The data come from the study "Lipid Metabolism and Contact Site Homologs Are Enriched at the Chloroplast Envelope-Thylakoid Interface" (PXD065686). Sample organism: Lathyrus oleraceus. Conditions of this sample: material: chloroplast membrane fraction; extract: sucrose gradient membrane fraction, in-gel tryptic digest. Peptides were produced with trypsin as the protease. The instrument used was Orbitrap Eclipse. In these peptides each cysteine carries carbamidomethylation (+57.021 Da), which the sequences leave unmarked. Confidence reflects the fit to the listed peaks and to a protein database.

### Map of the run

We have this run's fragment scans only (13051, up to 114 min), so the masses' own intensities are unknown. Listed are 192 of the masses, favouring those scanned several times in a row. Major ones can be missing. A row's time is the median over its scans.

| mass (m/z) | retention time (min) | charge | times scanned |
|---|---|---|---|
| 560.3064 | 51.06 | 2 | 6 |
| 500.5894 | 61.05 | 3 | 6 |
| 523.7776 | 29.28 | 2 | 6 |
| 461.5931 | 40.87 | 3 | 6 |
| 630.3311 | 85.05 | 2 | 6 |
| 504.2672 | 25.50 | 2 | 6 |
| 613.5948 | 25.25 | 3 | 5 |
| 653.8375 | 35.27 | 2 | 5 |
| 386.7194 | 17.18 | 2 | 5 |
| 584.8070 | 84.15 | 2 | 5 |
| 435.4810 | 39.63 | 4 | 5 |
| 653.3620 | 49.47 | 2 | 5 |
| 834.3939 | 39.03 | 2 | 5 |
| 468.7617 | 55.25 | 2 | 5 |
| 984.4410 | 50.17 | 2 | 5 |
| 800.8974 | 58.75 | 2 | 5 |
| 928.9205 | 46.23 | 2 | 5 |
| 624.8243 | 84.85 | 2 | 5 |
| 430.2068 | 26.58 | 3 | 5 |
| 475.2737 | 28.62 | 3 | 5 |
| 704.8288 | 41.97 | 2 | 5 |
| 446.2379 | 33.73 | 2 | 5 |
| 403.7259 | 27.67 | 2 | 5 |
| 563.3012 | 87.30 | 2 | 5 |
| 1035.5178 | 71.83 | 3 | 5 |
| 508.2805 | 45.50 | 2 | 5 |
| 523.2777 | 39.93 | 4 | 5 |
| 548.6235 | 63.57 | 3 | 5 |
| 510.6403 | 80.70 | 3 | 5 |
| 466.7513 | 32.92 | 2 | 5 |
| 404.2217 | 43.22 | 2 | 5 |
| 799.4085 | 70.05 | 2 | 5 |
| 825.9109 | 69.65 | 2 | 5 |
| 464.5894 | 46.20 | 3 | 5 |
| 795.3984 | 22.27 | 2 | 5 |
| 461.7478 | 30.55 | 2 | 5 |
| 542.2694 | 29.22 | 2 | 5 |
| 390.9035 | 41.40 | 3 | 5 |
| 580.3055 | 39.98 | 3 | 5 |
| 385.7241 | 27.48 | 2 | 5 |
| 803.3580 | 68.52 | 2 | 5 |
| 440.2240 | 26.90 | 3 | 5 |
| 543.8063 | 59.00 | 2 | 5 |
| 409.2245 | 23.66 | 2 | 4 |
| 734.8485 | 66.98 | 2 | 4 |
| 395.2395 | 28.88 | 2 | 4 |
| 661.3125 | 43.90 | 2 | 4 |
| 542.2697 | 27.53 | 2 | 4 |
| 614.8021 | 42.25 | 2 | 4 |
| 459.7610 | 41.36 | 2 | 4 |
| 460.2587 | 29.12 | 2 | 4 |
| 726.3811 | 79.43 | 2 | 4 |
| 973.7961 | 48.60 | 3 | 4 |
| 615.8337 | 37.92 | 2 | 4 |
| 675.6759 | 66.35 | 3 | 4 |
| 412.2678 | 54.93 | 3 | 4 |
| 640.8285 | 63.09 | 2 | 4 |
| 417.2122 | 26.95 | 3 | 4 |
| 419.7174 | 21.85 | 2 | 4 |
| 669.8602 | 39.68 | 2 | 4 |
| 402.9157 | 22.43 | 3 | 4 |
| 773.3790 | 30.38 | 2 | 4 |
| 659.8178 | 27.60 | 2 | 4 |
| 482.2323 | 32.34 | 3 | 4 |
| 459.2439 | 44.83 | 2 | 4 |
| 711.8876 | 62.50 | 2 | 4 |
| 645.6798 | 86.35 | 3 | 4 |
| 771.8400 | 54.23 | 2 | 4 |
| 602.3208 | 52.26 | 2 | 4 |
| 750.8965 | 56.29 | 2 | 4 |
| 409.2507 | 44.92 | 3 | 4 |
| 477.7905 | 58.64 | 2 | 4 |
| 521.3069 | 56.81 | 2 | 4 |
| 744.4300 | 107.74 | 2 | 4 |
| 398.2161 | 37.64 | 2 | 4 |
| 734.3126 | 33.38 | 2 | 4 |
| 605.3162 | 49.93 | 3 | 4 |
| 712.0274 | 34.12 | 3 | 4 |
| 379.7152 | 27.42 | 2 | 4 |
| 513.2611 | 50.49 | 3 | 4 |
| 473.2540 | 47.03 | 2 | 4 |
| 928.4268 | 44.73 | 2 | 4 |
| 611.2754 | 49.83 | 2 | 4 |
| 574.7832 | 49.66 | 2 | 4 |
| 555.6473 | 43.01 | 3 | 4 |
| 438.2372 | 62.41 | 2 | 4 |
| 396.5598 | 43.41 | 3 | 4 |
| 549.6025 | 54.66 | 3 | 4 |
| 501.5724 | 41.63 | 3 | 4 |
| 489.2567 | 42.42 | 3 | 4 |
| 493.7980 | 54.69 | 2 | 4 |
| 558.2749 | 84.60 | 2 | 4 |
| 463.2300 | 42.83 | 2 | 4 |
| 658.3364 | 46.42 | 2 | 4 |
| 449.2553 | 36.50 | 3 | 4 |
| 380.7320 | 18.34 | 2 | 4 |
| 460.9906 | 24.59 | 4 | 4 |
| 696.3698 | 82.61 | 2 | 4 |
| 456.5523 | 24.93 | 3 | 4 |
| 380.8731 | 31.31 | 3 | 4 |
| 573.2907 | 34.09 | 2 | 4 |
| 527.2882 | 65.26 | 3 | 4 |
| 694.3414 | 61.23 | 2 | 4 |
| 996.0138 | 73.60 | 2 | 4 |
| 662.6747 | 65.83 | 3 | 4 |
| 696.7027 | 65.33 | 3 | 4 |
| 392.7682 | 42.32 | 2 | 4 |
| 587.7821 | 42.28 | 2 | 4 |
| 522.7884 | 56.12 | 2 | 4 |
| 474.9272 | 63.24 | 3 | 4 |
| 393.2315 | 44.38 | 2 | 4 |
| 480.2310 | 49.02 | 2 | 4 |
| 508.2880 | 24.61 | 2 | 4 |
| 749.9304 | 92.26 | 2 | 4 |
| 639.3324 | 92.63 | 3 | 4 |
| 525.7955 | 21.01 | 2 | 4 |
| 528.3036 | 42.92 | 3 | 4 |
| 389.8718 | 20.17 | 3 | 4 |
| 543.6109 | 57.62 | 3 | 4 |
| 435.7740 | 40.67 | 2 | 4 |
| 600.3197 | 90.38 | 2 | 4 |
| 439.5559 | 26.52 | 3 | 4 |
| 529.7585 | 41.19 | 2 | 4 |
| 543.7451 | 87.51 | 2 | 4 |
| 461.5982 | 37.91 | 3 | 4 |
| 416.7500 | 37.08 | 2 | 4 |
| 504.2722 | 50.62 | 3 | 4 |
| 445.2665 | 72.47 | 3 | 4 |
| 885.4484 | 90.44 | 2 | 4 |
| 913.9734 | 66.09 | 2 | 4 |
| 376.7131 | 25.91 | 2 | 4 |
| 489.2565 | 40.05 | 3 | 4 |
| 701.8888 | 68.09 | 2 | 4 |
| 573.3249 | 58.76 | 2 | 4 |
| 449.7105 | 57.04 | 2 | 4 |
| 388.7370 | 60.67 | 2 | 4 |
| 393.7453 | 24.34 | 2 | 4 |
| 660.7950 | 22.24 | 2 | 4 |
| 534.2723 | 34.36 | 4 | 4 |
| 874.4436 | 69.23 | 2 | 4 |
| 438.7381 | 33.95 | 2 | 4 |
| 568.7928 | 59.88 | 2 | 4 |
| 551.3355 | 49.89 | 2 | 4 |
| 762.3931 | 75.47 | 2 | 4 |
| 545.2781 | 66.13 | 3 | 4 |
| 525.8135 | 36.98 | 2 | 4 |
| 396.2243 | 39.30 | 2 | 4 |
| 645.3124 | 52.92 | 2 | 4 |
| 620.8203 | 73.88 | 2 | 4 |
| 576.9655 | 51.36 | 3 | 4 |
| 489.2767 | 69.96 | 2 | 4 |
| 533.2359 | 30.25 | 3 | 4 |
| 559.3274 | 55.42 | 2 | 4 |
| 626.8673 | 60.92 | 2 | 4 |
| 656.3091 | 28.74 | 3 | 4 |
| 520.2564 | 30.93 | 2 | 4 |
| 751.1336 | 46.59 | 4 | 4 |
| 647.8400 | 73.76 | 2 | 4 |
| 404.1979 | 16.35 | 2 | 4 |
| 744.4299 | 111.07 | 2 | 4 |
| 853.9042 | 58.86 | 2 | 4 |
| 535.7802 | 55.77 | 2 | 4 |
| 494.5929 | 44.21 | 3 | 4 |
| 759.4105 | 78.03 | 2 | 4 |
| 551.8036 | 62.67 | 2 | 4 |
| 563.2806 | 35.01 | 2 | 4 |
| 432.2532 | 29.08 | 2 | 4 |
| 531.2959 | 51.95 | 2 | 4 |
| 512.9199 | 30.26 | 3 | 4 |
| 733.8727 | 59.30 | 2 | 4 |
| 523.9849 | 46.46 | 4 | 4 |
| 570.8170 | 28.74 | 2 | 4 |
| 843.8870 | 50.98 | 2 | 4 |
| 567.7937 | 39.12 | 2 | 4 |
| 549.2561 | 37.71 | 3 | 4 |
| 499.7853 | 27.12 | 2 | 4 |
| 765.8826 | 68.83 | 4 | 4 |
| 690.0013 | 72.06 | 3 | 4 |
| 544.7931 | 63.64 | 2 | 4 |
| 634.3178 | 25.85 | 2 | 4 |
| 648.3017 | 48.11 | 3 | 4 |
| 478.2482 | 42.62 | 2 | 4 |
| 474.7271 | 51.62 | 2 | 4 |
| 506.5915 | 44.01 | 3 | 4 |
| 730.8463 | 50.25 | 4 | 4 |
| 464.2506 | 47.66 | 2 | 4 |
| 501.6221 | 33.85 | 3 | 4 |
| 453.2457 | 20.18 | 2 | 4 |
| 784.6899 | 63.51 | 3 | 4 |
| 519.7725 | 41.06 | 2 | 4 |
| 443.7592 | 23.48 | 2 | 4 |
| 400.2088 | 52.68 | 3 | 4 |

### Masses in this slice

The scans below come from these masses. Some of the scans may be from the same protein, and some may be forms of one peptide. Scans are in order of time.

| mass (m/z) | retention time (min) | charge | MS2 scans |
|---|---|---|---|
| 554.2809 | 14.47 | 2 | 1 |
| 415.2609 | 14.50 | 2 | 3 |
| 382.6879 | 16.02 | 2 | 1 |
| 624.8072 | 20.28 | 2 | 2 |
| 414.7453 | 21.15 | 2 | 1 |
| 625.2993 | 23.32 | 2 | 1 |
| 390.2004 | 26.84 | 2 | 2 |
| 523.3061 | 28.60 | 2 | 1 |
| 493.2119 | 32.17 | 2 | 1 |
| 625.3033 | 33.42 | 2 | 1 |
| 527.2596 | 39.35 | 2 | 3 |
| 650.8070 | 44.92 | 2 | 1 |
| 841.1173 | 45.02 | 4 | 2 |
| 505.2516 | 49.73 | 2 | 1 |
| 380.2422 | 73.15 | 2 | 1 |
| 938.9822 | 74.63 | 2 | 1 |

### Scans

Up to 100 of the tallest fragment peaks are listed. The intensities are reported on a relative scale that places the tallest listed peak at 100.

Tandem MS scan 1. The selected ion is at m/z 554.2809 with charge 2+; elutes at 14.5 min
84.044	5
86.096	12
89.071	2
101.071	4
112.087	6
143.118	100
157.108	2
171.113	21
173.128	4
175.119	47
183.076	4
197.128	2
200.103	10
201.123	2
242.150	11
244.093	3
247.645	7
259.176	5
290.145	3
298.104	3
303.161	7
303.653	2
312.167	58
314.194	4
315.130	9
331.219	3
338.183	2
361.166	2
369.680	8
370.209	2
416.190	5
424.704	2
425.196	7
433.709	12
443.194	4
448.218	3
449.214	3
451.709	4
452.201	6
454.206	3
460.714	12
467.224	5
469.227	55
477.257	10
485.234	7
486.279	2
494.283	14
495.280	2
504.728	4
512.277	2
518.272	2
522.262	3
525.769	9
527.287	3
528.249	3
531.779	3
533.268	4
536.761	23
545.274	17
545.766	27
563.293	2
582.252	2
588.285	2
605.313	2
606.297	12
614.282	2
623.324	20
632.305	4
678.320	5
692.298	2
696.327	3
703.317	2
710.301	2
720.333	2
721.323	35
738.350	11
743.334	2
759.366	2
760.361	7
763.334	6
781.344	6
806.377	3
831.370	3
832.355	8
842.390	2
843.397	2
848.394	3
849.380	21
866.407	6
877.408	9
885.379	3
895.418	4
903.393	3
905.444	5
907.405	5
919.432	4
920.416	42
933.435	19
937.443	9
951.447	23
Candidate: GIAQDEYRR (confidence 99%)
Fragment ions: imm(E-H2O) = 84.044 | imm(L/I) = 86.096 | imm(Q) = 101.071 | imm(R-NH3) = 112.087 | a2+ = 143.118 | y1-H2O+ = 157.108 | b2+ = 171.113 | y1+ = 175.119 | AQ internal = 200.103 | b3+ = 242.150 | QD internal = 244.093 | y4-H2O++ = 303.161 | y4-NH3++ = 303.653 | y4++ = 312.167 | y2-NH3+ = 314.194 | AQD internal = 315.130 | y2+ = 331.219 | y5-NH3++ = 361.166 | y5++ = 369.680 | b4+ = 370.209 | y6-H2O++ = 424.704 | y6-NH3++ = 425.196 | y6++ = 433.709 | EYR internal = 449.214 | y7-NH3++ = 460.714 | b8++ = 467.224 | y7++ = 469.227 | y3-NH3+ = 477.257 | b5+ = 485.234 | y3+ = 494.283 | y8++ = 525.769 | precursor-H2O++ = 545.274 | precursor-NH3++ = 545.766 | y4-H2O+ = 605.313 | y4-NH3+ = 606.297 | b6+ = 614.282 | y4+ = 623.324 | y5-NH3+ = 721.323 | y5+ = 738.350 | y6-H2O+ = 848.394 | y6-NH3+ = 849.380 | y6+ = 866.407 | a8+ = 905.444 | y7-H2O+ = 919.432 | y7-NH3+ = 920.416 | b8+ = 933.435 | y7+ = 937.443

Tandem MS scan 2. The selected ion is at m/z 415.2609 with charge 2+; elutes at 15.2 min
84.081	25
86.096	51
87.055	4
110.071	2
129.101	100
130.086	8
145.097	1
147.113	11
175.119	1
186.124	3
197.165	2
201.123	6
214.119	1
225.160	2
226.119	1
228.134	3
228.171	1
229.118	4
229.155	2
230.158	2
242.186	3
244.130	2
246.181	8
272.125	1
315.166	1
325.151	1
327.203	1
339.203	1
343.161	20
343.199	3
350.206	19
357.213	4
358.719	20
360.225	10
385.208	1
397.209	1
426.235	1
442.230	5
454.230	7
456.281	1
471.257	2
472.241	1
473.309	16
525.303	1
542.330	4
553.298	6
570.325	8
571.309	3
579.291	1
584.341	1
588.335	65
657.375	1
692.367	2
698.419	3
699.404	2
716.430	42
Candidate: IKDLNVK (confidence 99%)
Fragment ions: imm(K-NH3) = 84.081 | imm(L/I) = 86.096 | imm(N) = 87.055 | y1-H2O+ = 129.101 | y1-NH3+ = 130.086 | y1+ = 147.113 | NV-CO internal = 186.124 | DL-CO internal = 201.123 | NV internal = 214.119 | b2-NH3+ = 225.160 | LN internal = 228.134 | y2-H2O+ = 228.171 | DL internal = 229.118 | y2-NH3+ = 229.155 | b2+ = 242.186 | KD internal = 244.130 | y2+ = 246.181 | LNV internal = 327.203 | b3-H2O+ = 339.203 | DLN internal = 343.161 | y3-NH3+ = 343.199 | y6-NH3++ = 350.206 | b3+ = 357.213 | y6++ = 358.719 | y3+ = 360.225 | DLNV internal = 442.230 | y4-NH3+ = 456.281 | KDLN internal = 471.257 | y4+ = 473.309 | y5-H2O+ = 570.325 | y5-NH3+ = 571.309 | b5+ = 584.341 | y5+ = 588.335 | y6-H2O+ = 698.419 | y6-NH3+ = 699.404 | y6+ = 716.430

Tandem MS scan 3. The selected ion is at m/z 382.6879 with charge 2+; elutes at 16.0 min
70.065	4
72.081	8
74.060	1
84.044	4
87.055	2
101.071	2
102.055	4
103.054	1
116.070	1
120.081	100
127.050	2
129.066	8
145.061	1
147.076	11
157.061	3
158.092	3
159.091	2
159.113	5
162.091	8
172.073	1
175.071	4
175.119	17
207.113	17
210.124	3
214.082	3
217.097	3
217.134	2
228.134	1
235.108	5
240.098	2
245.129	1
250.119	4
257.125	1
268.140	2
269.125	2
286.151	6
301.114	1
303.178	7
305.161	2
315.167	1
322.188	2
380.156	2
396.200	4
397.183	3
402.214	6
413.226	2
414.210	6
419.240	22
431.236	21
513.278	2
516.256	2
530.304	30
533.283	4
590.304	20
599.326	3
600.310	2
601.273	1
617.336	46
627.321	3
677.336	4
Candidate: SSGNPFR (confidence 99%)
Fragment ions: imm(P) = 70.065 | imm(N) = 87.055 | imm(F) = 120.081 | SG-H2O internal = 127.050 | SG internal = 145.061 | a2+ = 147.076 | b2-H2O+ = 157.061 | y1-NH3+ = 158.092 | GN internal = 172.073 | b2+ = 175.071 | y1+ = 175.119 | b3-H2O+ = 214.082 | PF-CO internal = 217.134 | PF internal = 245.129 | GNP internal = 269.125 | y2-NH3+ = 305.161 | y2+ = 322.188 | y3-NH3+ = 402.214 | y3+ = 419.240 | y4-NH3+ = 516.256 | y4+ = 533.283 | y5+ = 590.304 | y6+ = 677.336

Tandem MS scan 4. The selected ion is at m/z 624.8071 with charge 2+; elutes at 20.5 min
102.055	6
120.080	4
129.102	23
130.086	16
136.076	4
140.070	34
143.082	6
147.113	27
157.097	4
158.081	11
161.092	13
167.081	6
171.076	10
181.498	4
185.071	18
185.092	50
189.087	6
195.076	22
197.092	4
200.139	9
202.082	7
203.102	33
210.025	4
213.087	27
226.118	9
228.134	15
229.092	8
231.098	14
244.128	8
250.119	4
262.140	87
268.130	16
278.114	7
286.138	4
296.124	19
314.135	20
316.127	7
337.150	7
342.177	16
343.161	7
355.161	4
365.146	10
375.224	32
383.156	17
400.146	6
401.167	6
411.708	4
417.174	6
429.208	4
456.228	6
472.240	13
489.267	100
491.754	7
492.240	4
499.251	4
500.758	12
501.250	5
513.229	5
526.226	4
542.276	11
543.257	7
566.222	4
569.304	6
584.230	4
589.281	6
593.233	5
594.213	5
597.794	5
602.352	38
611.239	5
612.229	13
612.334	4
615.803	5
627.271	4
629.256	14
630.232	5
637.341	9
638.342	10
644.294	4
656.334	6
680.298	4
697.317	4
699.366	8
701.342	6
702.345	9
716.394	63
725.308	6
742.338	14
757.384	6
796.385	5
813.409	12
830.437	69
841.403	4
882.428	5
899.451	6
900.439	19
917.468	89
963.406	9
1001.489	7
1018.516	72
Candidate: ETTSNNINIDK (confidence 99%)
Fragment ions: a1+ = 102.055 | y1-H2O+ = 129.102 | y1-NH3+ = 130.086 | y1+ = 147.113 | TS-CO internal = 161.092 | TS-H2O internal = 171.076 | TS internal = 189.087 | NI-CO internal = 200.139 | SN internal = 202.082 | a2+ = 203.102 | b2-H2O+ = 213.087 | NI internal = 228.134 | NN internal = 229.092 | b2+ = 231.098 | y2-H2O+ = 244.128 | y2+ = 262.140 | b3-H2O+ = 314.135 | SNN internal = 316.127 | NNI internal = 342.177 | NID internal = 343.161 | y3+ = 375.224 | b4-H2O+ = 401.167 | TSNN internal = 417.174 | SNNI internal = 429.208 | y4-NH3+ = 472.240 | y4+ = 489.267 | y9-H2O++ = 500.758 | y9-NH3++ = 501.250 | y5+ = 602.352 | precursor-H2O++ = 615.803 | b6-H2O+ = 629.256 | b6-NH3+ = 630.232 | y6-NH3+ = 699.366 | y6+ = 716.394 | b7-H2O+ = 742.338 | y7-NH3+ = 813.409 | y7+ = 830.437 | y8-H2O+ = 899.451 | y8-NH3+ = 900.439 | y8+ = 917.468 | y9-NH3+ = 1001.489 | y9+ = 1018.516

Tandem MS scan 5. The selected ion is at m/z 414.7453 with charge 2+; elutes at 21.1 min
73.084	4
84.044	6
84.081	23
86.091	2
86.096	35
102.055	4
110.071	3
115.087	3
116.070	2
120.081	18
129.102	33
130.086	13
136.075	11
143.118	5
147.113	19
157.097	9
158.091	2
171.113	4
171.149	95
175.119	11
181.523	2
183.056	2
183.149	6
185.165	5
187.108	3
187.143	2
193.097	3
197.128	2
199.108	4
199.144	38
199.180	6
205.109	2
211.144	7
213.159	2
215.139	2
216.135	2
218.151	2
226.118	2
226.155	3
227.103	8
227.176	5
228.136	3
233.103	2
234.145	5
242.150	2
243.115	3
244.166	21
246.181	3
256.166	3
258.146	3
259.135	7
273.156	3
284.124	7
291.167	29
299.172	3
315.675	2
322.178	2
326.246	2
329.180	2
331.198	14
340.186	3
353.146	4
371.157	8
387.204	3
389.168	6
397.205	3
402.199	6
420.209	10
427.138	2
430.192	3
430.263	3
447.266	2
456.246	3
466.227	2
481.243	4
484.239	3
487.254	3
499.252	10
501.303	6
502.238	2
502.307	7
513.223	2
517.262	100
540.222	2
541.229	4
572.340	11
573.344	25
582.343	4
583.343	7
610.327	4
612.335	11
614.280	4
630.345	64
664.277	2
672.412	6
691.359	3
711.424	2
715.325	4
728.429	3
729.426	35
Candidate: VVLPEGSK (confidence 99%)
Fragment ions: imm(E-H2O) = 84.044 | imm(K-NH3) = 84.081 | imm(L/I) = 86.096 | imm(E) = 102.055 | y1-H2O+ = 129.102 | y1-NH3+ = 130.086 | y1+ = 147.113 | a2+ = 171.149 | LP-CO internal = 183.149 | VL-CO internal = 185.165 | PE-CO internal = 199.108 | b2+ = 199.144 | LP internal = 211.144 | VL internal = 213.159 | y2-H2O+ = 216.135 | PE internal = 227.103 | y2+ = 234.145 | y5++ = 259.135 | y3-H2O+ = 273.156 | PEG internal = 284.124 | y3+ = 291.167 | y6++ = 315.675 | LPE-H2O internal = 322.178 | LPE internal = 340.186 | PEGS internal = 371.157 | y4-H2O+ = 402.199 | y4+ = 420.209 | y5-H2O+ = 499.252 | y5+ = 517.262 | y6-H2O+ = 612.335 | y6+ = 630.345
Another precursor seems to contribute: VGVAAVSPK, 2+, precursor 414.25. Ions: b2+ = 157.097 | y2+ = 244.166 | b3+ = 256.166 | y3+ = 331.198 | y4+ = 430.263 | y5+ = 501.303 | y6+ = 572.340 | y8+ = 728.429

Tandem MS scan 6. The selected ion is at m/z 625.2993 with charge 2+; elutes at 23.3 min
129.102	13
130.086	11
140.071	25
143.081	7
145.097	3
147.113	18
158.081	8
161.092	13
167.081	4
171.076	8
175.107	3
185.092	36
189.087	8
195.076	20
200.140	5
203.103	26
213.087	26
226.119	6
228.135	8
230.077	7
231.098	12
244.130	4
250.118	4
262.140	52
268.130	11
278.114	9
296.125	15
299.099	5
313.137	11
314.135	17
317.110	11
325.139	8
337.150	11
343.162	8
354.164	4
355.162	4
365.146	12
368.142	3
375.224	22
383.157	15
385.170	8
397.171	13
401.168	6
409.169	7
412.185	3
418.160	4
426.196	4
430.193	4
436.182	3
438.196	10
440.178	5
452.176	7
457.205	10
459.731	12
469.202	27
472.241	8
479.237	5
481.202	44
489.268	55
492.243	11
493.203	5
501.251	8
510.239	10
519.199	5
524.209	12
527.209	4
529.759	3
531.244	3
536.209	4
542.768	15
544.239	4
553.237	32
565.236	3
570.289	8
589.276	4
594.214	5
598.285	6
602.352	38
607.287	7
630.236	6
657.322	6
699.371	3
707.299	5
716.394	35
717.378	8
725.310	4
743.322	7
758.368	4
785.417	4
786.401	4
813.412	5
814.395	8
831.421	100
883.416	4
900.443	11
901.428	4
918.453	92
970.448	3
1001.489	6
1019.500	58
Compared with scan 4, this peptide measures about 0.98 Da heavier. Recurring here: scan 4's b2+, y1+, y2+, y3+, y4+, y5+ and y6+. Shifted by that mass: that scan's y7+ to 831.421, y8+ to 918.453, y9+ to 1019.500.
Candidate: ETTSN[Deamidated]NINIDK (confidence 55%); alternatively ETTSNN[Deamidated]INIDK (confidence 40%)
Fragment ions, taking the likeliest candidate: y1-H2O+ = 129.102 | y1-NH3+ = 130.086 | y1+ = 147.113 | TS-CO internal = 161.092 | TS-H2O internal = 171.076 | TS internal = 189.087 | NI-CO internal = 200.140 | a2+ = 203.103 | b2-H2O+ = 213.087 | NI internal = 228.135 | N[Deamidated]N internal = 230.077 | b2+ = 231.098 | y2-H2O+ = 244.130 | y2+ = 262.140 | SN[Deamidated]N-H2O internal = 299.099 | b3-H2O+ = 314.135 | SN[Deamidated]N internal = 317.110 | N[Deamidated]NI internal = 343.162 | y3+ = 375.224 | b4-H2O+ = 401.168 | TSN[Deamidated]N internal = 418.160 | SN[Deamidated]NI internal = 430.193 | N[Deamidated]NIN internal = 457.205 | y8++ = 459.731 | y4-NH3+ = 472.241 | y4+ = 489.268 | y9-H2O++ = 501.251 | y5+ = 602.352 | b6-H2O+ = 630.236 | y6-NH3+ = 699.371 | y6+ = 716.394 | b7-H2O+ = 743.322 | y7-H2O+ = 813.412 | y7-NH3+ = 814.395 | y7+ = 831.421 | y8-H2O+ = 900.443 | y8-NH3+ = 901.428 | y8+ = 918.453 | b9-H2O+ = 970.448 | y9-H2O+ = 1001.489 | y9+ = 1019.500

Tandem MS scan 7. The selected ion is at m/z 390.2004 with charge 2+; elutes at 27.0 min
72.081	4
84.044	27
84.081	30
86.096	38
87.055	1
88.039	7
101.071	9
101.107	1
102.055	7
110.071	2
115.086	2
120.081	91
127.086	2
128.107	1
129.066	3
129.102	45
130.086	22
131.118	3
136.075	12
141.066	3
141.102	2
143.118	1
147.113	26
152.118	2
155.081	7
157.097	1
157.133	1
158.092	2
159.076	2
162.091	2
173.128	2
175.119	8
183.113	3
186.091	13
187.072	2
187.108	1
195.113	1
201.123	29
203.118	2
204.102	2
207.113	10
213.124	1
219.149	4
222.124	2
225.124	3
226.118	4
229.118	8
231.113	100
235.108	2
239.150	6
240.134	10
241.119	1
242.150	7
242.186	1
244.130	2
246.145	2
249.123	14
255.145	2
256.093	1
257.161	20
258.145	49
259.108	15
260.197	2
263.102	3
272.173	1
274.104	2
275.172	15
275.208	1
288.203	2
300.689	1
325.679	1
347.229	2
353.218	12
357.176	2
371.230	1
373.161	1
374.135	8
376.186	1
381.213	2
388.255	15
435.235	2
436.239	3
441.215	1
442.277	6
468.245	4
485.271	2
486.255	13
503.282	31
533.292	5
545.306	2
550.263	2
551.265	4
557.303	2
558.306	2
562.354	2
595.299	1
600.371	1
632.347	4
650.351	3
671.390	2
Candidate: unknown

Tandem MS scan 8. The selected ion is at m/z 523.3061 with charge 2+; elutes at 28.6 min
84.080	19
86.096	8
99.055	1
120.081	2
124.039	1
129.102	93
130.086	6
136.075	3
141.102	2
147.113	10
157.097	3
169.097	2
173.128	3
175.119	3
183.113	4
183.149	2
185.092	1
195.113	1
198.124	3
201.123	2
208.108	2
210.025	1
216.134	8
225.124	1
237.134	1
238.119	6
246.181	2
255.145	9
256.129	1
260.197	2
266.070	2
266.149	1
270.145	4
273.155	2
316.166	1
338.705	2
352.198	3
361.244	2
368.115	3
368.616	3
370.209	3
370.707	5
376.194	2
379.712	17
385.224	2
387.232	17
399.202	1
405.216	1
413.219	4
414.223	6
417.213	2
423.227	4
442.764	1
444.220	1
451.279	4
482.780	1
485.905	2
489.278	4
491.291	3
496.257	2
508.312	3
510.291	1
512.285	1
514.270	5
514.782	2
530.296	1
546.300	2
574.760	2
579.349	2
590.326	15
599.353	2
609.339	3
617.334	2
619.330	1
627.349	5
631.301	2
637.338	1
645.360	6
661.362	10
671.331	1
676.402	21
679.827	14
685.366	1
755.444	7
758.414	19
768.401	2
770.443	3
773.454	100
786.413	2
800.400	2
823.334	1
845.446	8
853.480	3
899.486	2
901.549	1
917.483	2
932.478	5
Candidate: GSKPPAFTLK (confidence 99%)
Fragment ions: imm(K-NH3) = 84.080 | imm(L/I) = 86.096 | imm(F) = 120.081 | y1-H2O+ = 129.102 | y1-NH3+ = 130.086 | y1+ = 147.113 | b3-H2O+ = 255.145 | b3-NH3+ = 256.129 | y2+ = 260.197 | PPA internal = 266.149 | b3+ = 273.155 | PAF internal = 316.166 | y6++ = 338.705 | b4-H2O+ = 352.198 | y3+ = 361.244 | b4+ = 370.209 | y7++ = 387.232 | PPAF internal = 413.219 | PAFT internal = 417.213 | y8-NH3++ = 442.764 | y8++ = 451.279 | y4-NH3+ = 491.291 | y4+ = 508.312 | PAFTL internal = 530.296 | y5+ = 579.349 | PPAFTL internal = 627.349 | y6+ = 676.402 | b7+ = 685.366 | y7-H2O+ = 755.444 | a8+ = 758.414 | b8-H2O+ = 768.401 | y7+ = 773.454 | b8+ = 786.413 | y8+ = 901.549

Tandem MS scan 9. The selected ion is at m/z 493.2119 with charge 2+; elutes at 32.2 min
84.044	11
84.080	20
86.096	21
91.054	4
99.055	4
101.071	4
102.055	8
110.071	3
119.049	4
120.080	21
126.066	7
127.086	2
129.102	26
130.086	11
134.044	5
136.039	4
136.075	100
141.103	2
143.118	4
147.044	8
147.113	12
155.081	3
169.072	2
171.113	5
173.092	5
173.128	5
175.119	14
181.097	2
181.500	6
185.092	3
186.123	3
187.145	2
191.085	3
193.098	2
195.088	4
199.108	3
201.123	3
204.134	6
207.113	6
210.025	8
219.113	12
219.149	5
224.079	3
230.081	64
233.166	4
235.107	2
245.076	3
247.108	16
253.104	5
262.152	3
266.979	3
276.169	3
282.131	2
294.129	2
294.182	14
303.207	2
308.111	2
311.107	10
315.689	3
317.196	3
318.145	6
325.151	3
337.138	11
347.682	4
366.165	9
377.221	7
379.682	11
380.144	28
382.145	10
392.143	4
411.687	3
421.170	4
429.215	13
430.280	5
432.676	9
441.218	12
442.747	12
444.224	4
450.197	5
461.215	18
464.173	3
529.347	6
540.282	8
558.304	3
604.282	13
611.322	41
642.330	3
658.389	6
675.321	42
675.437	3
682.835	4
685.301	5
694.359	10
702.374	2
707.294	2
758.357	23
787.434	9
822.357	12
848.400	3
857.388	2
Candidate: YM[Oxidation]AYM[Oxidation]FK (confidence 99%)
Fragment ions: imm(K-NH3) = 84.080 | imm(F) = 120.080 | y1-H2O+ = 129.102 | y1-NH3+ = 130.086 | imm(Y) = 136.075 | y1+ = 147.113 | b2-CH4SO+ = 247.108 | y4-NH3++ = 294.129 | y2+ = 294.182 | b2+ = 311.107 | b3-CH4SO+ = 318.145 | y3-CH4SO+ = 377.221 | b3+ = 382.145 | y3+ = 441.218 | precursor-CH4SO++ = 461.215 | y4-CH4SO+ = 540.282 | y4+ = 604.282 | y5-CH4SO+ = 611.322 | y5+ = 675.321 | y6-CH4SO+ = 758.357 | y6+ = 822.357

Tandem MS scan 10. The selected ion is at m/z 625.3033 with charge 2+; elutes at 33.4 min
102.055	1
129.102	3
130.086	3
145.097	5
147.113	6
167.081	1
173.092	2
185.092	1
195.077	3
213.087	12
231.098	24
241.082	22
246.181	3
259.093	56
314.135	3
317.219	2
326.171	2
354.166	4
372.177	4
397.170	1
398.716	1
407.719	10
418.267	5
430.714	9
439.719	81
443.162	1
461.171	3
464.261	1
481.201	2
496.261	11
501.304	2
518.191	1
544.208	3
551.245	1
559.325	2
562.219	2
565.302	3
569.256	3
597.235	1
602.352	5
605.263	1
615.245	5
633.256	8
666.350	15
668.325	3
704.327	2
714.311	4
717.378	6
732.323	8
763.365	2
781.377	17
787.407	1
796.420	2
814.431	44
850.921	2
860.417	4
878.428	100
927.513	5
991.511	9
Candidate: EELPDTM[Oxidation]TAVK (confidence 99%)
Fragment ions: a1+ = 102.055 | y1-H2O+ = 129.102 | y1-NH3+ = 130.086 | TA-CO internal = 145.097 | y1+ = 147.113 | TA internal = 173.092 | PD-CO internal = 185.092 | PD internal = 213.087 | a2+ = 231.098 | b2-H2O+ = 241.082 | y2+ = 246.181 | b2+ = 259.093 | PDT internal = 314.135 | y3+ = 317.219 | LPD internal = 326.171 | b3-H2O+ = 354.166 | b3+ = 372.177 | y8-CH4SO++ = 407.719 | y4+ = 418.267 | y8-H2O++ = 430.714 | y8++ = 439.719 | PDTM[Oxidation] internal = 461.171 | y9-CH4SO++ = 464.261 | y9++ = 496.261 | y5-CH4SO+ = 501.304 | PDTM[Oxidation]T internal = 562.219 | y5+ = 565.302 | y6-CH4SO+ = 602.352 | PDTM[Oxidation]TA internal = 633.256 | y6+ = 666.350 | y7-CH4SO+ = 717.378 | y7-H2O+ = 763.365 | y7+ = 781.377 | y8-CH4SO+ = 814.431 | y8-H2O+ = 860.417 | y8+ = 878.428 | y9-CH4SO+ = 927.513 | y9+ = 991.511

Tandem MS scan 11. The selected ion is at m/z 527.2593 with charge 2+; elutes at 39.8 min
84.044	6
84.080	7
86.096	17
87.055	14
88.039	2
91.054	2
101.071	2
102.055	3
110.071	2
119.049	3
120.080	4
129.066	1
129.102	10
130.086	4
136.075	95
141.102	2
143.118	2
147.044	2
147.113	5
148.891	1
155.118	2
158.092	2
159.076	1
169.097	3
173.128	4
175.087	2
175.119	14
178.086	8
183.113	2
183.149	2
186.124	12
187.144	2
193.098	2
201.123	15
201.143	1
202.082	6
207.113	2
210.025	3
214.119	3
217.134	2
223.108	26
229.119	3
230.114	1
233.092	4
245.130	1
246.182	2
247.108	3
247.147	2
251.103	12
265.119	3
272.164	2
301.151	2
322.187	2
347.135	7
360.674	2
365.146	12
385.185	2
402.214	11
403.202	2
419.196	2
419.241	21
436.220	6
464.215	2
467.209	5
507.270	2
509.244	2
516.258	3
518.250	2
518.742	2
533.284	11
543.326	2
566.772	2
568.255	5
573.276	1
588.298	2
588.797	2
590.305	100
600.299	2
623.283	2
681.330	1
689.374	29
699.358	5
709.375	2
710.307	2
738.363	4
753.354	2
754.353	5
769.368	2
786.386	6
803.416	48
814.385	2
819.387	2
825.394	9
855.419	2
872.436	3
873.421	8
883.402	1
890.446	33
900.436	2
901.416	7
Candidate: YSNVGNPFR (confidence 99%)
Fragment ions: imm(N) = 87.055 | imm(F) = 120.080 | imm(Y) = 136.075 | y1-NH3+ = 158.092 | y1+ = 175.119 | NV-CO internal = 186.124 | SN internal = 202.082 | NV internal = 214.119 | PF-CO internal = 217.134 | a2+ = 223.108 | b2-H2O+ = 233.092 | PF internal = 245.130 | b2+ = 251.103 | SNV internal = 301.151 | y2+ = 322.187 | b3-H2O+ = 347.135 | b3+ = 365.146 | NVGN internal = 385.185 | y7++ = 402.214 | y3+ = 419.241 | a4+ = 436.220 | b4+ = 464.215 | y4-NH3+ = 516.258 | precursor-H2O++ = 518.250 | precursor-NH3++ = 518.742 | y4+ = 533.284 | y5-NH3+ = 573.276 | y5+ = 590.305 | y6+ = 689.374 | y7-NH3+ = 786.386 | y7+ = 803.416 | y8-H2O+ = 872.436 | y8-NH3+ = 873.421 | y8+ = 890.446

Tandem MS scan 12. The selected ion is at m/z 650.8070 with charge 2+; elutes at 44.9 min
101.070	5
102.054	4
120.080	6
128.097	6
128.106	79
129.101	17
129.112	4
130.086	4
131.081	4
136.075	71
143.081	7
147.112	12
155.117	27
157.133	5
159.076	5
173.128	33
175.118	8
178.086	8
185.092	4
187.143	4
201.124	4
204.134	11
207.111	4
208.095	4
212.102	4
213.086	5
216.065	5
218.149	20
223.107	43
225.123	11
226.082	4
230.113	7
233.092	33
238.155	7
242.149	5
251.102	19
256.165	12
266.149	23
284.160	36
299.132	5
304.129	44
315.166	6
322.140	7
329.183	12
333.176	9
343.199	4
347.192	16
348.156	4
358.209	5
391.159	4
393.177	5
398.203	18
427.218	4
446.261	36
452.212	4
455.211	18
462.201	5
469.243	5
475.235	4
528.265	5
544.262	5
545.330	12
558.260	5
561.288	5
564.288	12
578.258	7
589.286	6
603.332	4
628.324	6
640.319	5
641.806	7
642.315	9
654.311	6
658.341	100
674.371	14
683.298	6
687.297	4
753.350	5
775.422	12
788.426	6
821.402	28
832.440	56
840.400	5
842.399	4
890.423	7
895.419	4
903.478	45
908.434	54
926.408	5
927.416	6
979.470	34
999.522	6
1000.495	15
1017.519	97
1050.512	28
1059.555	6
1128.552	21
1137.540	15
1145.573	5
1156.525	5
Candidate: YSAASYPDLEGK (confidence 99%)
Fragment ions: imm(E) = 102.054 | y1-H2O+ = 129.101 | y1-NH3+ = 130.086 | SA-CO internal = 131.081 | imm(Y) = 136.075 | AA internal = 143.081 | y1+ = 147.112 | SA internal = 159.076 | PD-CO internal = 185.092 | y2+ = 204.134 | SAA-H2O internal = 212.102 | PD internal = 213.086 | a2+ = 223.107 | SAA internal = 230.113 | b2-H2O+ = 233.092 | b2+ = 251.102 | b3-H2O+ = 304.129 | y3-H2O+ = 315.166 | b3+ = 322.140 | y3+ = 333.176 | SYP internal = 348.156 | b4+ = 393.177 | y4+ = 446.261 | PDLE internal = 455.211 | b5-H2O+ = 462.201 | y5-NH3+ = 544.262 | y5+ = 561.288 | precursor-H2O++ = 641.806 | y6+ = 658.341 | y7+ = 821.402 | y8-H2O+ = 890.423 | y8+ = 908.434 | y9+ = 979.470 | y10+ = 1050.512 | y11+ = 1137.540

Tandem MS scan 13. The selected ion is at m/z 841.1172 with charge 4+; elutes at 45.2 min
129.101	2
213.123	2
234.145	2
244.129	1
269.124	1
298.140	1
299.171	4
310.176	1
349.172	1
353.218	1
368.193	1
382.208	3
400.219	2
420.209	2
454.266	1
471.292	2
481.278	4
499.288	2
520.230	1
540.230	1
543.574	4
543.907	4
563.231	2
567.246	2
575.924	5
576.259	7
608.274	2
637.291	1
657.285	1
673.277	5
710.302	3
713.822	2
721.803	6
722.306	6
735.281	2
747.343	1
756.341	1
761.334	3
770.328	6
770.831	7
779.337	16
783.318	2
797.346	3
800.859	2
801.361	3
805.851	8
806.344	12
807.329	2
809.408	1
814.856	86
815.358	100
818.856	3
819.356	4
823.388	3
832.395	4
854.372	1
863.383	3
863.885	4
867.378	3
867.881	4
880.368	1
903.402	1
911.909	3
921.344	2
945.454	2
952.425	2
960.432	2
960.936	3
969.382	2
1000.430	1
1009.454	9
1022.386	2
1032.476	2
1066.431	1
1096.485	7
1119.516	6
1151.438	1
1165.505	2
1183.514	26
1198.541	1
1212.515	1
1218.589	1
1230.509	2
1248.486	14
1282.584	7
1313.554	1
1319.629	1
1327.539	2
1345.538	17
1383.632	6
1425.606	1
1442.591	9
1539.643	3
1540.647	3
Candidate: no peptide assigned

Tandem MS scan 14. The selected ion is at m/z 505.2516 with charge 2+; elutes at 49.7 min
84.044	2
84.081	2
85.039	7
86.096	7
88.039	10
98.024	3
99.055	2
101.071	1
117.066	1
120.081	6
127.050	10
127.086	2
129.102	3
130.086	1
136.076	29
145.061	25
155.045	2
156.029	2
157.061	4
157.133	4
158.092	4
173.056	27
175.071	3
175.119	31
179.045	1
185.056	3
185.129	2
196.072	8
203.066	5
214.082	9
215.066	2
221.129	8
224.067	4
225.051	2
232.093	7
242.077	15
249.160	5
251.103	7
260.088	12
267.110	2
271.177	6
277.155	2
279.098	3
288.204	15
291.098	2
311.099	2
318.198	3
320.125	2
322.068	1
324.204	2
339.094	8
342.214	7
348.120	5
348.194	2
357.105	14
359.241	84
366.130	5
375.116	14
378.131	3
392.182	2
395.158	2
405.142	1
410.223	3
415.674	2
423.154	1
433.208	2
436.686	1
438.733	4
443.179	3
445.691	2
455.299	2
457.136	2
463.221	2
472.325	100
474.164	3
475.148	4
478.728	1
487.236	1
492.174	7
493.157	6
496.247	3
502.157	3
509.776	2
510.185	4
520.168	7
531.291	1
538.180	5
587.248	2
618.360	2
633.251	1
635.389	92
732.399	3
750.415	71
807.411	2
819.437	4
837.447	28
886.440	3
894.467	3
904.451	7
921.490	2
Candidate: DGSDYIALR (confidence 99%)
Fragment ions: imm(L/I) = 86.096 | a1+ = 88.039 | imm(Y) = 136.076 | a2+ = 145.061 | b2-H2O+ = 155.045 | IA-CO internal = 157.133 | y1-NH3+ = 158.092 | b2+ = 173.056 | SD-CO internal = 175.071 | y1+ = 175.119 | SD-H2O internal = 185.056 | IA internal = 185.129 | SD internal = 203.066 | a3+ = 232.093 | b3-H2O+ = 242.077 | YI-CO internal = 249.160 | DY-CO internal = 251.103 | b3+ = 260.088 | y2-NH3+ = 271.177 | YI internal = 277.155 | DY internal = 279.098 | y2+ = 288.204 | y5++ = 318.198 | y3-NH3+ = 342.214 | SDY-H2O internal = 348.120 | YIA internal = 348.194 | b4-H2O+ = 357.105 | y3+ = 359.241 | SDY internal = 366.130 | b4+ = 375.116 | DYI internal = 392.182 | y7-H2O++ = 410.223 | GSDY internal = 423.154 | y8-H2O++ = 438.733 | y4-NH3+ = 455.299 | DYIA internal = 463.221 | y4+ = 472.325 | precursor-H2O++ = 496.247 | a5+ = 510.185 | b5-H2O+ = 520.168 | b5+ = 538.180 | y5-NH3+ = 618.360 | b6-H2O+ = 633.251 | y5+ = 635.389 | y6-H2O+ = 732.399 | y6+ = 750.415 | y7-H2O+ = 819.437 | y7+ = 837.447 | y8+ = 894.467

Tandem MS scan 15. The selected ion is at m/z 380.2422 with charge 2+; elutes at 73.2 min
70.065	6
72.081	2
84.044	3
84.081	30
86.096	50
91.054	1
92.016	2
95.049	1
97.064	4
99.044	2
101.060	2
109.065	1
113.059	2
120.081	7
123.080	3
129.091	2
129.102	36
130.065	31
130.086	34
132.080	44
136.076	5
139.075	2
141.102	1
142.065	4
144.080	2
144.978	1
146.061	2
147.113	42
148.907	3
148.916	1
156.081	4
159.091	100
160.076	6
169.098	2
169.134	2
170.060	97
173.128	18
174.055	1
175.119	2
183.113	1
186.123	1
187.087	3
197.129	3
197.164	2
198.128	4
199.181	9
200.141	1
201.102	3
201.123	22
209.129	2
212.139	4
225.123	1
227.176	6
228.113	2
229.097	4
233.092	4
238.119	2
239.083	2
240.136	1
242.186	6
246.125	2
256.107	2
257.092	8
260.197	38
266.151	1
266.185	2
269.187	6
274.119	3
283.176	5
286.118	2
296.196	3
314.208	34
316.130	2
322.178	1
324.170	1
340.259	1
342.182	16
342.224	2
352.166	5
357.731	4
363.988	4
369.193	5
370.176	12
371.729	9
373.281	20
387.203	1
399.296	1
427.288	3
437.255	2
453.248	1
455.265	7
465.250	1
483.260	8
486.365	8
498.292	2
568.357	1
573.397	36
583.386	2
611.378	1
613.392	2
Candidate: none found

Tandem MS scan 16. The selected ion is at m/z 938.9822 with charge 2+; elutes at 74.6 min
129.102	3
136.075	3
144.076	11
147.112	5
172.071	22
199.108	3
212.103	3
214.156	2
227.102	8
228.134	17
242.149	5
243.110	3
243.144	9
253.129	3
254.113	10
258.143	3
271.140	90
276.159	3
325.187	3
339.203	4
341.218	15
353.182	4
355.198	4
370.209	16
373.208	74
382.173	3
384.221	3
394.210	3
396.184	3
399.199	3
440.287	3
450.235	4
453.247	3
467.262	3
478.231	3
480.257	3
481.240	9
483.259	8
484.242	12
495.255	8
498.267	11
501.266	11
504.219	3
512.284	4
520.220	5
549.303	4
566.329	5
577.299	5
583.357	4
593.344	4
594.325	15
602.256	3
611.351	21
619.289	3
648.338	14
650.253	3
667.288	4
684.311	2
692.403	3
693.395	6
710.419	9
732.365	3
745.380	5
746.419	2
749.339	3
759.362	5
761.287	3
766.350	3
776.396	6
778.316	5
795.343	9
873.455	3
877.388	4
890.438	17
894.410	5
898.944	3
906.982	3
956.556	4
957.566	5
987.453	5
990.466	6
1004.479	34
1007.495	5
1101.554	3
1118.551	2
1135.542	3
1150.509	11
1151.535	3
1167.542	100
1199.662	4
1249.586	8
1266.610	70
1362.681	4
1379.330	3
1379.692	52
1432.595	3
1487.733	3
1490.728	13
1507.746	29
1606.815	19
Candidate: NGVVQLVYNNQFQPEK (confidence 99%)
Fragment ions: y1-H2O+ = 129.102 | imm(Y) = 136.075 | a2+ = 144.076 | y1+ = 147.112 | b2+ = 172.071 | PE-CO internal = 199.108 | QL-CO internal = 214.156 | PE internal = 227.102 | VQ internal = 228.134 | QL internal = 242.149 | NQ internal = 243.110 | a3+ = 243.144 | b3-H2O+ = 253.129 | b3-NH3+ = 254.113 | y2-H2O+ = 258.143 | b3+ = 271.140 | y2+ = 276.159 | VQL internal = 341.218 | b4-NH3+ = 353.182 | y3-H2O+ = 355.198 | b4+ = 370.209 | y3+ = 373.208 | GVVQ internal = 384.221 | VVQL internal = 440.287 | b5-H2O+ = 480.257 | b5-NH3+ = 481.240 | y4-H2O+ = 483.259 | y4-NH3+ = 484.242 | b5+ = 498.267 | y4+ = 501.266 | NNQF internal = 504.219 | a6+ = 583.357 | b6-H2O+ = 593.344 | b6-NH3+ = 594.325 | b6+ = 611.351 | y5+ = 648.338 | b7-H2O+ = 692.403 | b7-NH3+ = 693.395 | b7+ = 710.419 | y12-H2O++ = 745.380 | y6-NH3+ = 759.362 | y6+ = 776.396 | y15-NH3++ = 873.455 | y7+ = 890.438 | y8-NH3+ = 987.453 | y8+ = 1004.479 | y9-NH3+ = 1150.509 | y9+ = 1167.542 | y10-NH3+ = 1249.586 | y10+ = 1266.610 | y11+ = 1379.692 | b13-NH3+ = 1487.733 | y12-NH3+ = 1490.728 | y12+ = 1507.746 | y13+ = 1606.815

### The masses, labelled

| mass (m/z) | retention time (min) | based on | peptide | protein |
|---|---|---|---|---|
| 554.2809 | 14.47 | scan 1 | GIAQDEYRR | Uncharacterized protein (A0A9D5BJP3) |
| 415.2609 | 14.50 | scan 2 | IKDLNVK | ycf1 |
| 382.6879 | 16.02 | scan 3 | SSGNPFR | Uncharacterized protein (A0A9D5BJP3) |
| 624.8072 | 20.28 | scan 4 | ETTSNNINIDK | ycf1 |
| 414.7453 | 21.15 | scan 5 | VVLPEGSK | Dolichyl-diphosphooligosaccharide--protein glycosyltransferase subunit 1 (A0A9D4WD63) |
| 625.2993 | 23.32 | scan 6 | ETTSN[Deamidated]NINIDK (site uncertain) | ycf1 |
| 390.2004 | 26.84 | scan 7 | unknown | - |
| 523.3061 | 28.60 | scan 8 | GSKPPAFTLK | Peroxiredoxin Q, chloroplastic (A0A9D5AKE0) |
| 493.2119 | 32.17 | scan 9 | YM[Oxidation]AYM[Oxidation]FK | Glyceraldehyde-3-phosphate dehydrogenase (A0A9D5BDK3) |
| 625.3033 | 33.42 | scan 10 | EELPDTM[Oxidation]TAVK | Transmembrane protein (A0A9D4WQU3) |
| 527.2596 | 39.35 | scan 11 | YSNVGNPFR | Uncharacterized protein (A0A9D5BJP3) |
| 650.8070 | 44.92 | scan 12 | YSAASYPDLEGK | ACT domain-containing protein (A0A9D4ZTD7) |
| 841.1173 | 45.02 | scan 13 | unknown | - |
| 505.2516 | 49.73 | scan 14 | DGSDYIALR | 20 kDa chaperonin, chloroplastic (A0A9D4X7V9) |
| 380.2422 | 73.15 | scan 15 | unknown | - |
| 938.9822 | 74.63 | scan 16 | NGVVQLVYNNQFQPEK | Peroxiredoxin Q, chloroplastic (A0A9D5AKE0) |

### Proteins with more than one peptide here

- Scans 1, 3 and 11: 3 peptides of Uncharacterized protein (KIW84_013192, A0A9D5BJP3). These scans cover residues 77-101 of its 139 residues.
- Scans 2, 4 and 6: 2 peptides of Protein TIC 214 (ycf1, A0A0F6NG81). These scans cover residues 302-312 and 1019-1025 of its 1720 residues.
- Scans 8 and 16: 2 peptides of Peroxiredoxin Q, chloroplastic (KIW84_040684, A0A9D5AKE0). These scans cover residues 79-88 and 196-211 of its 223 residues.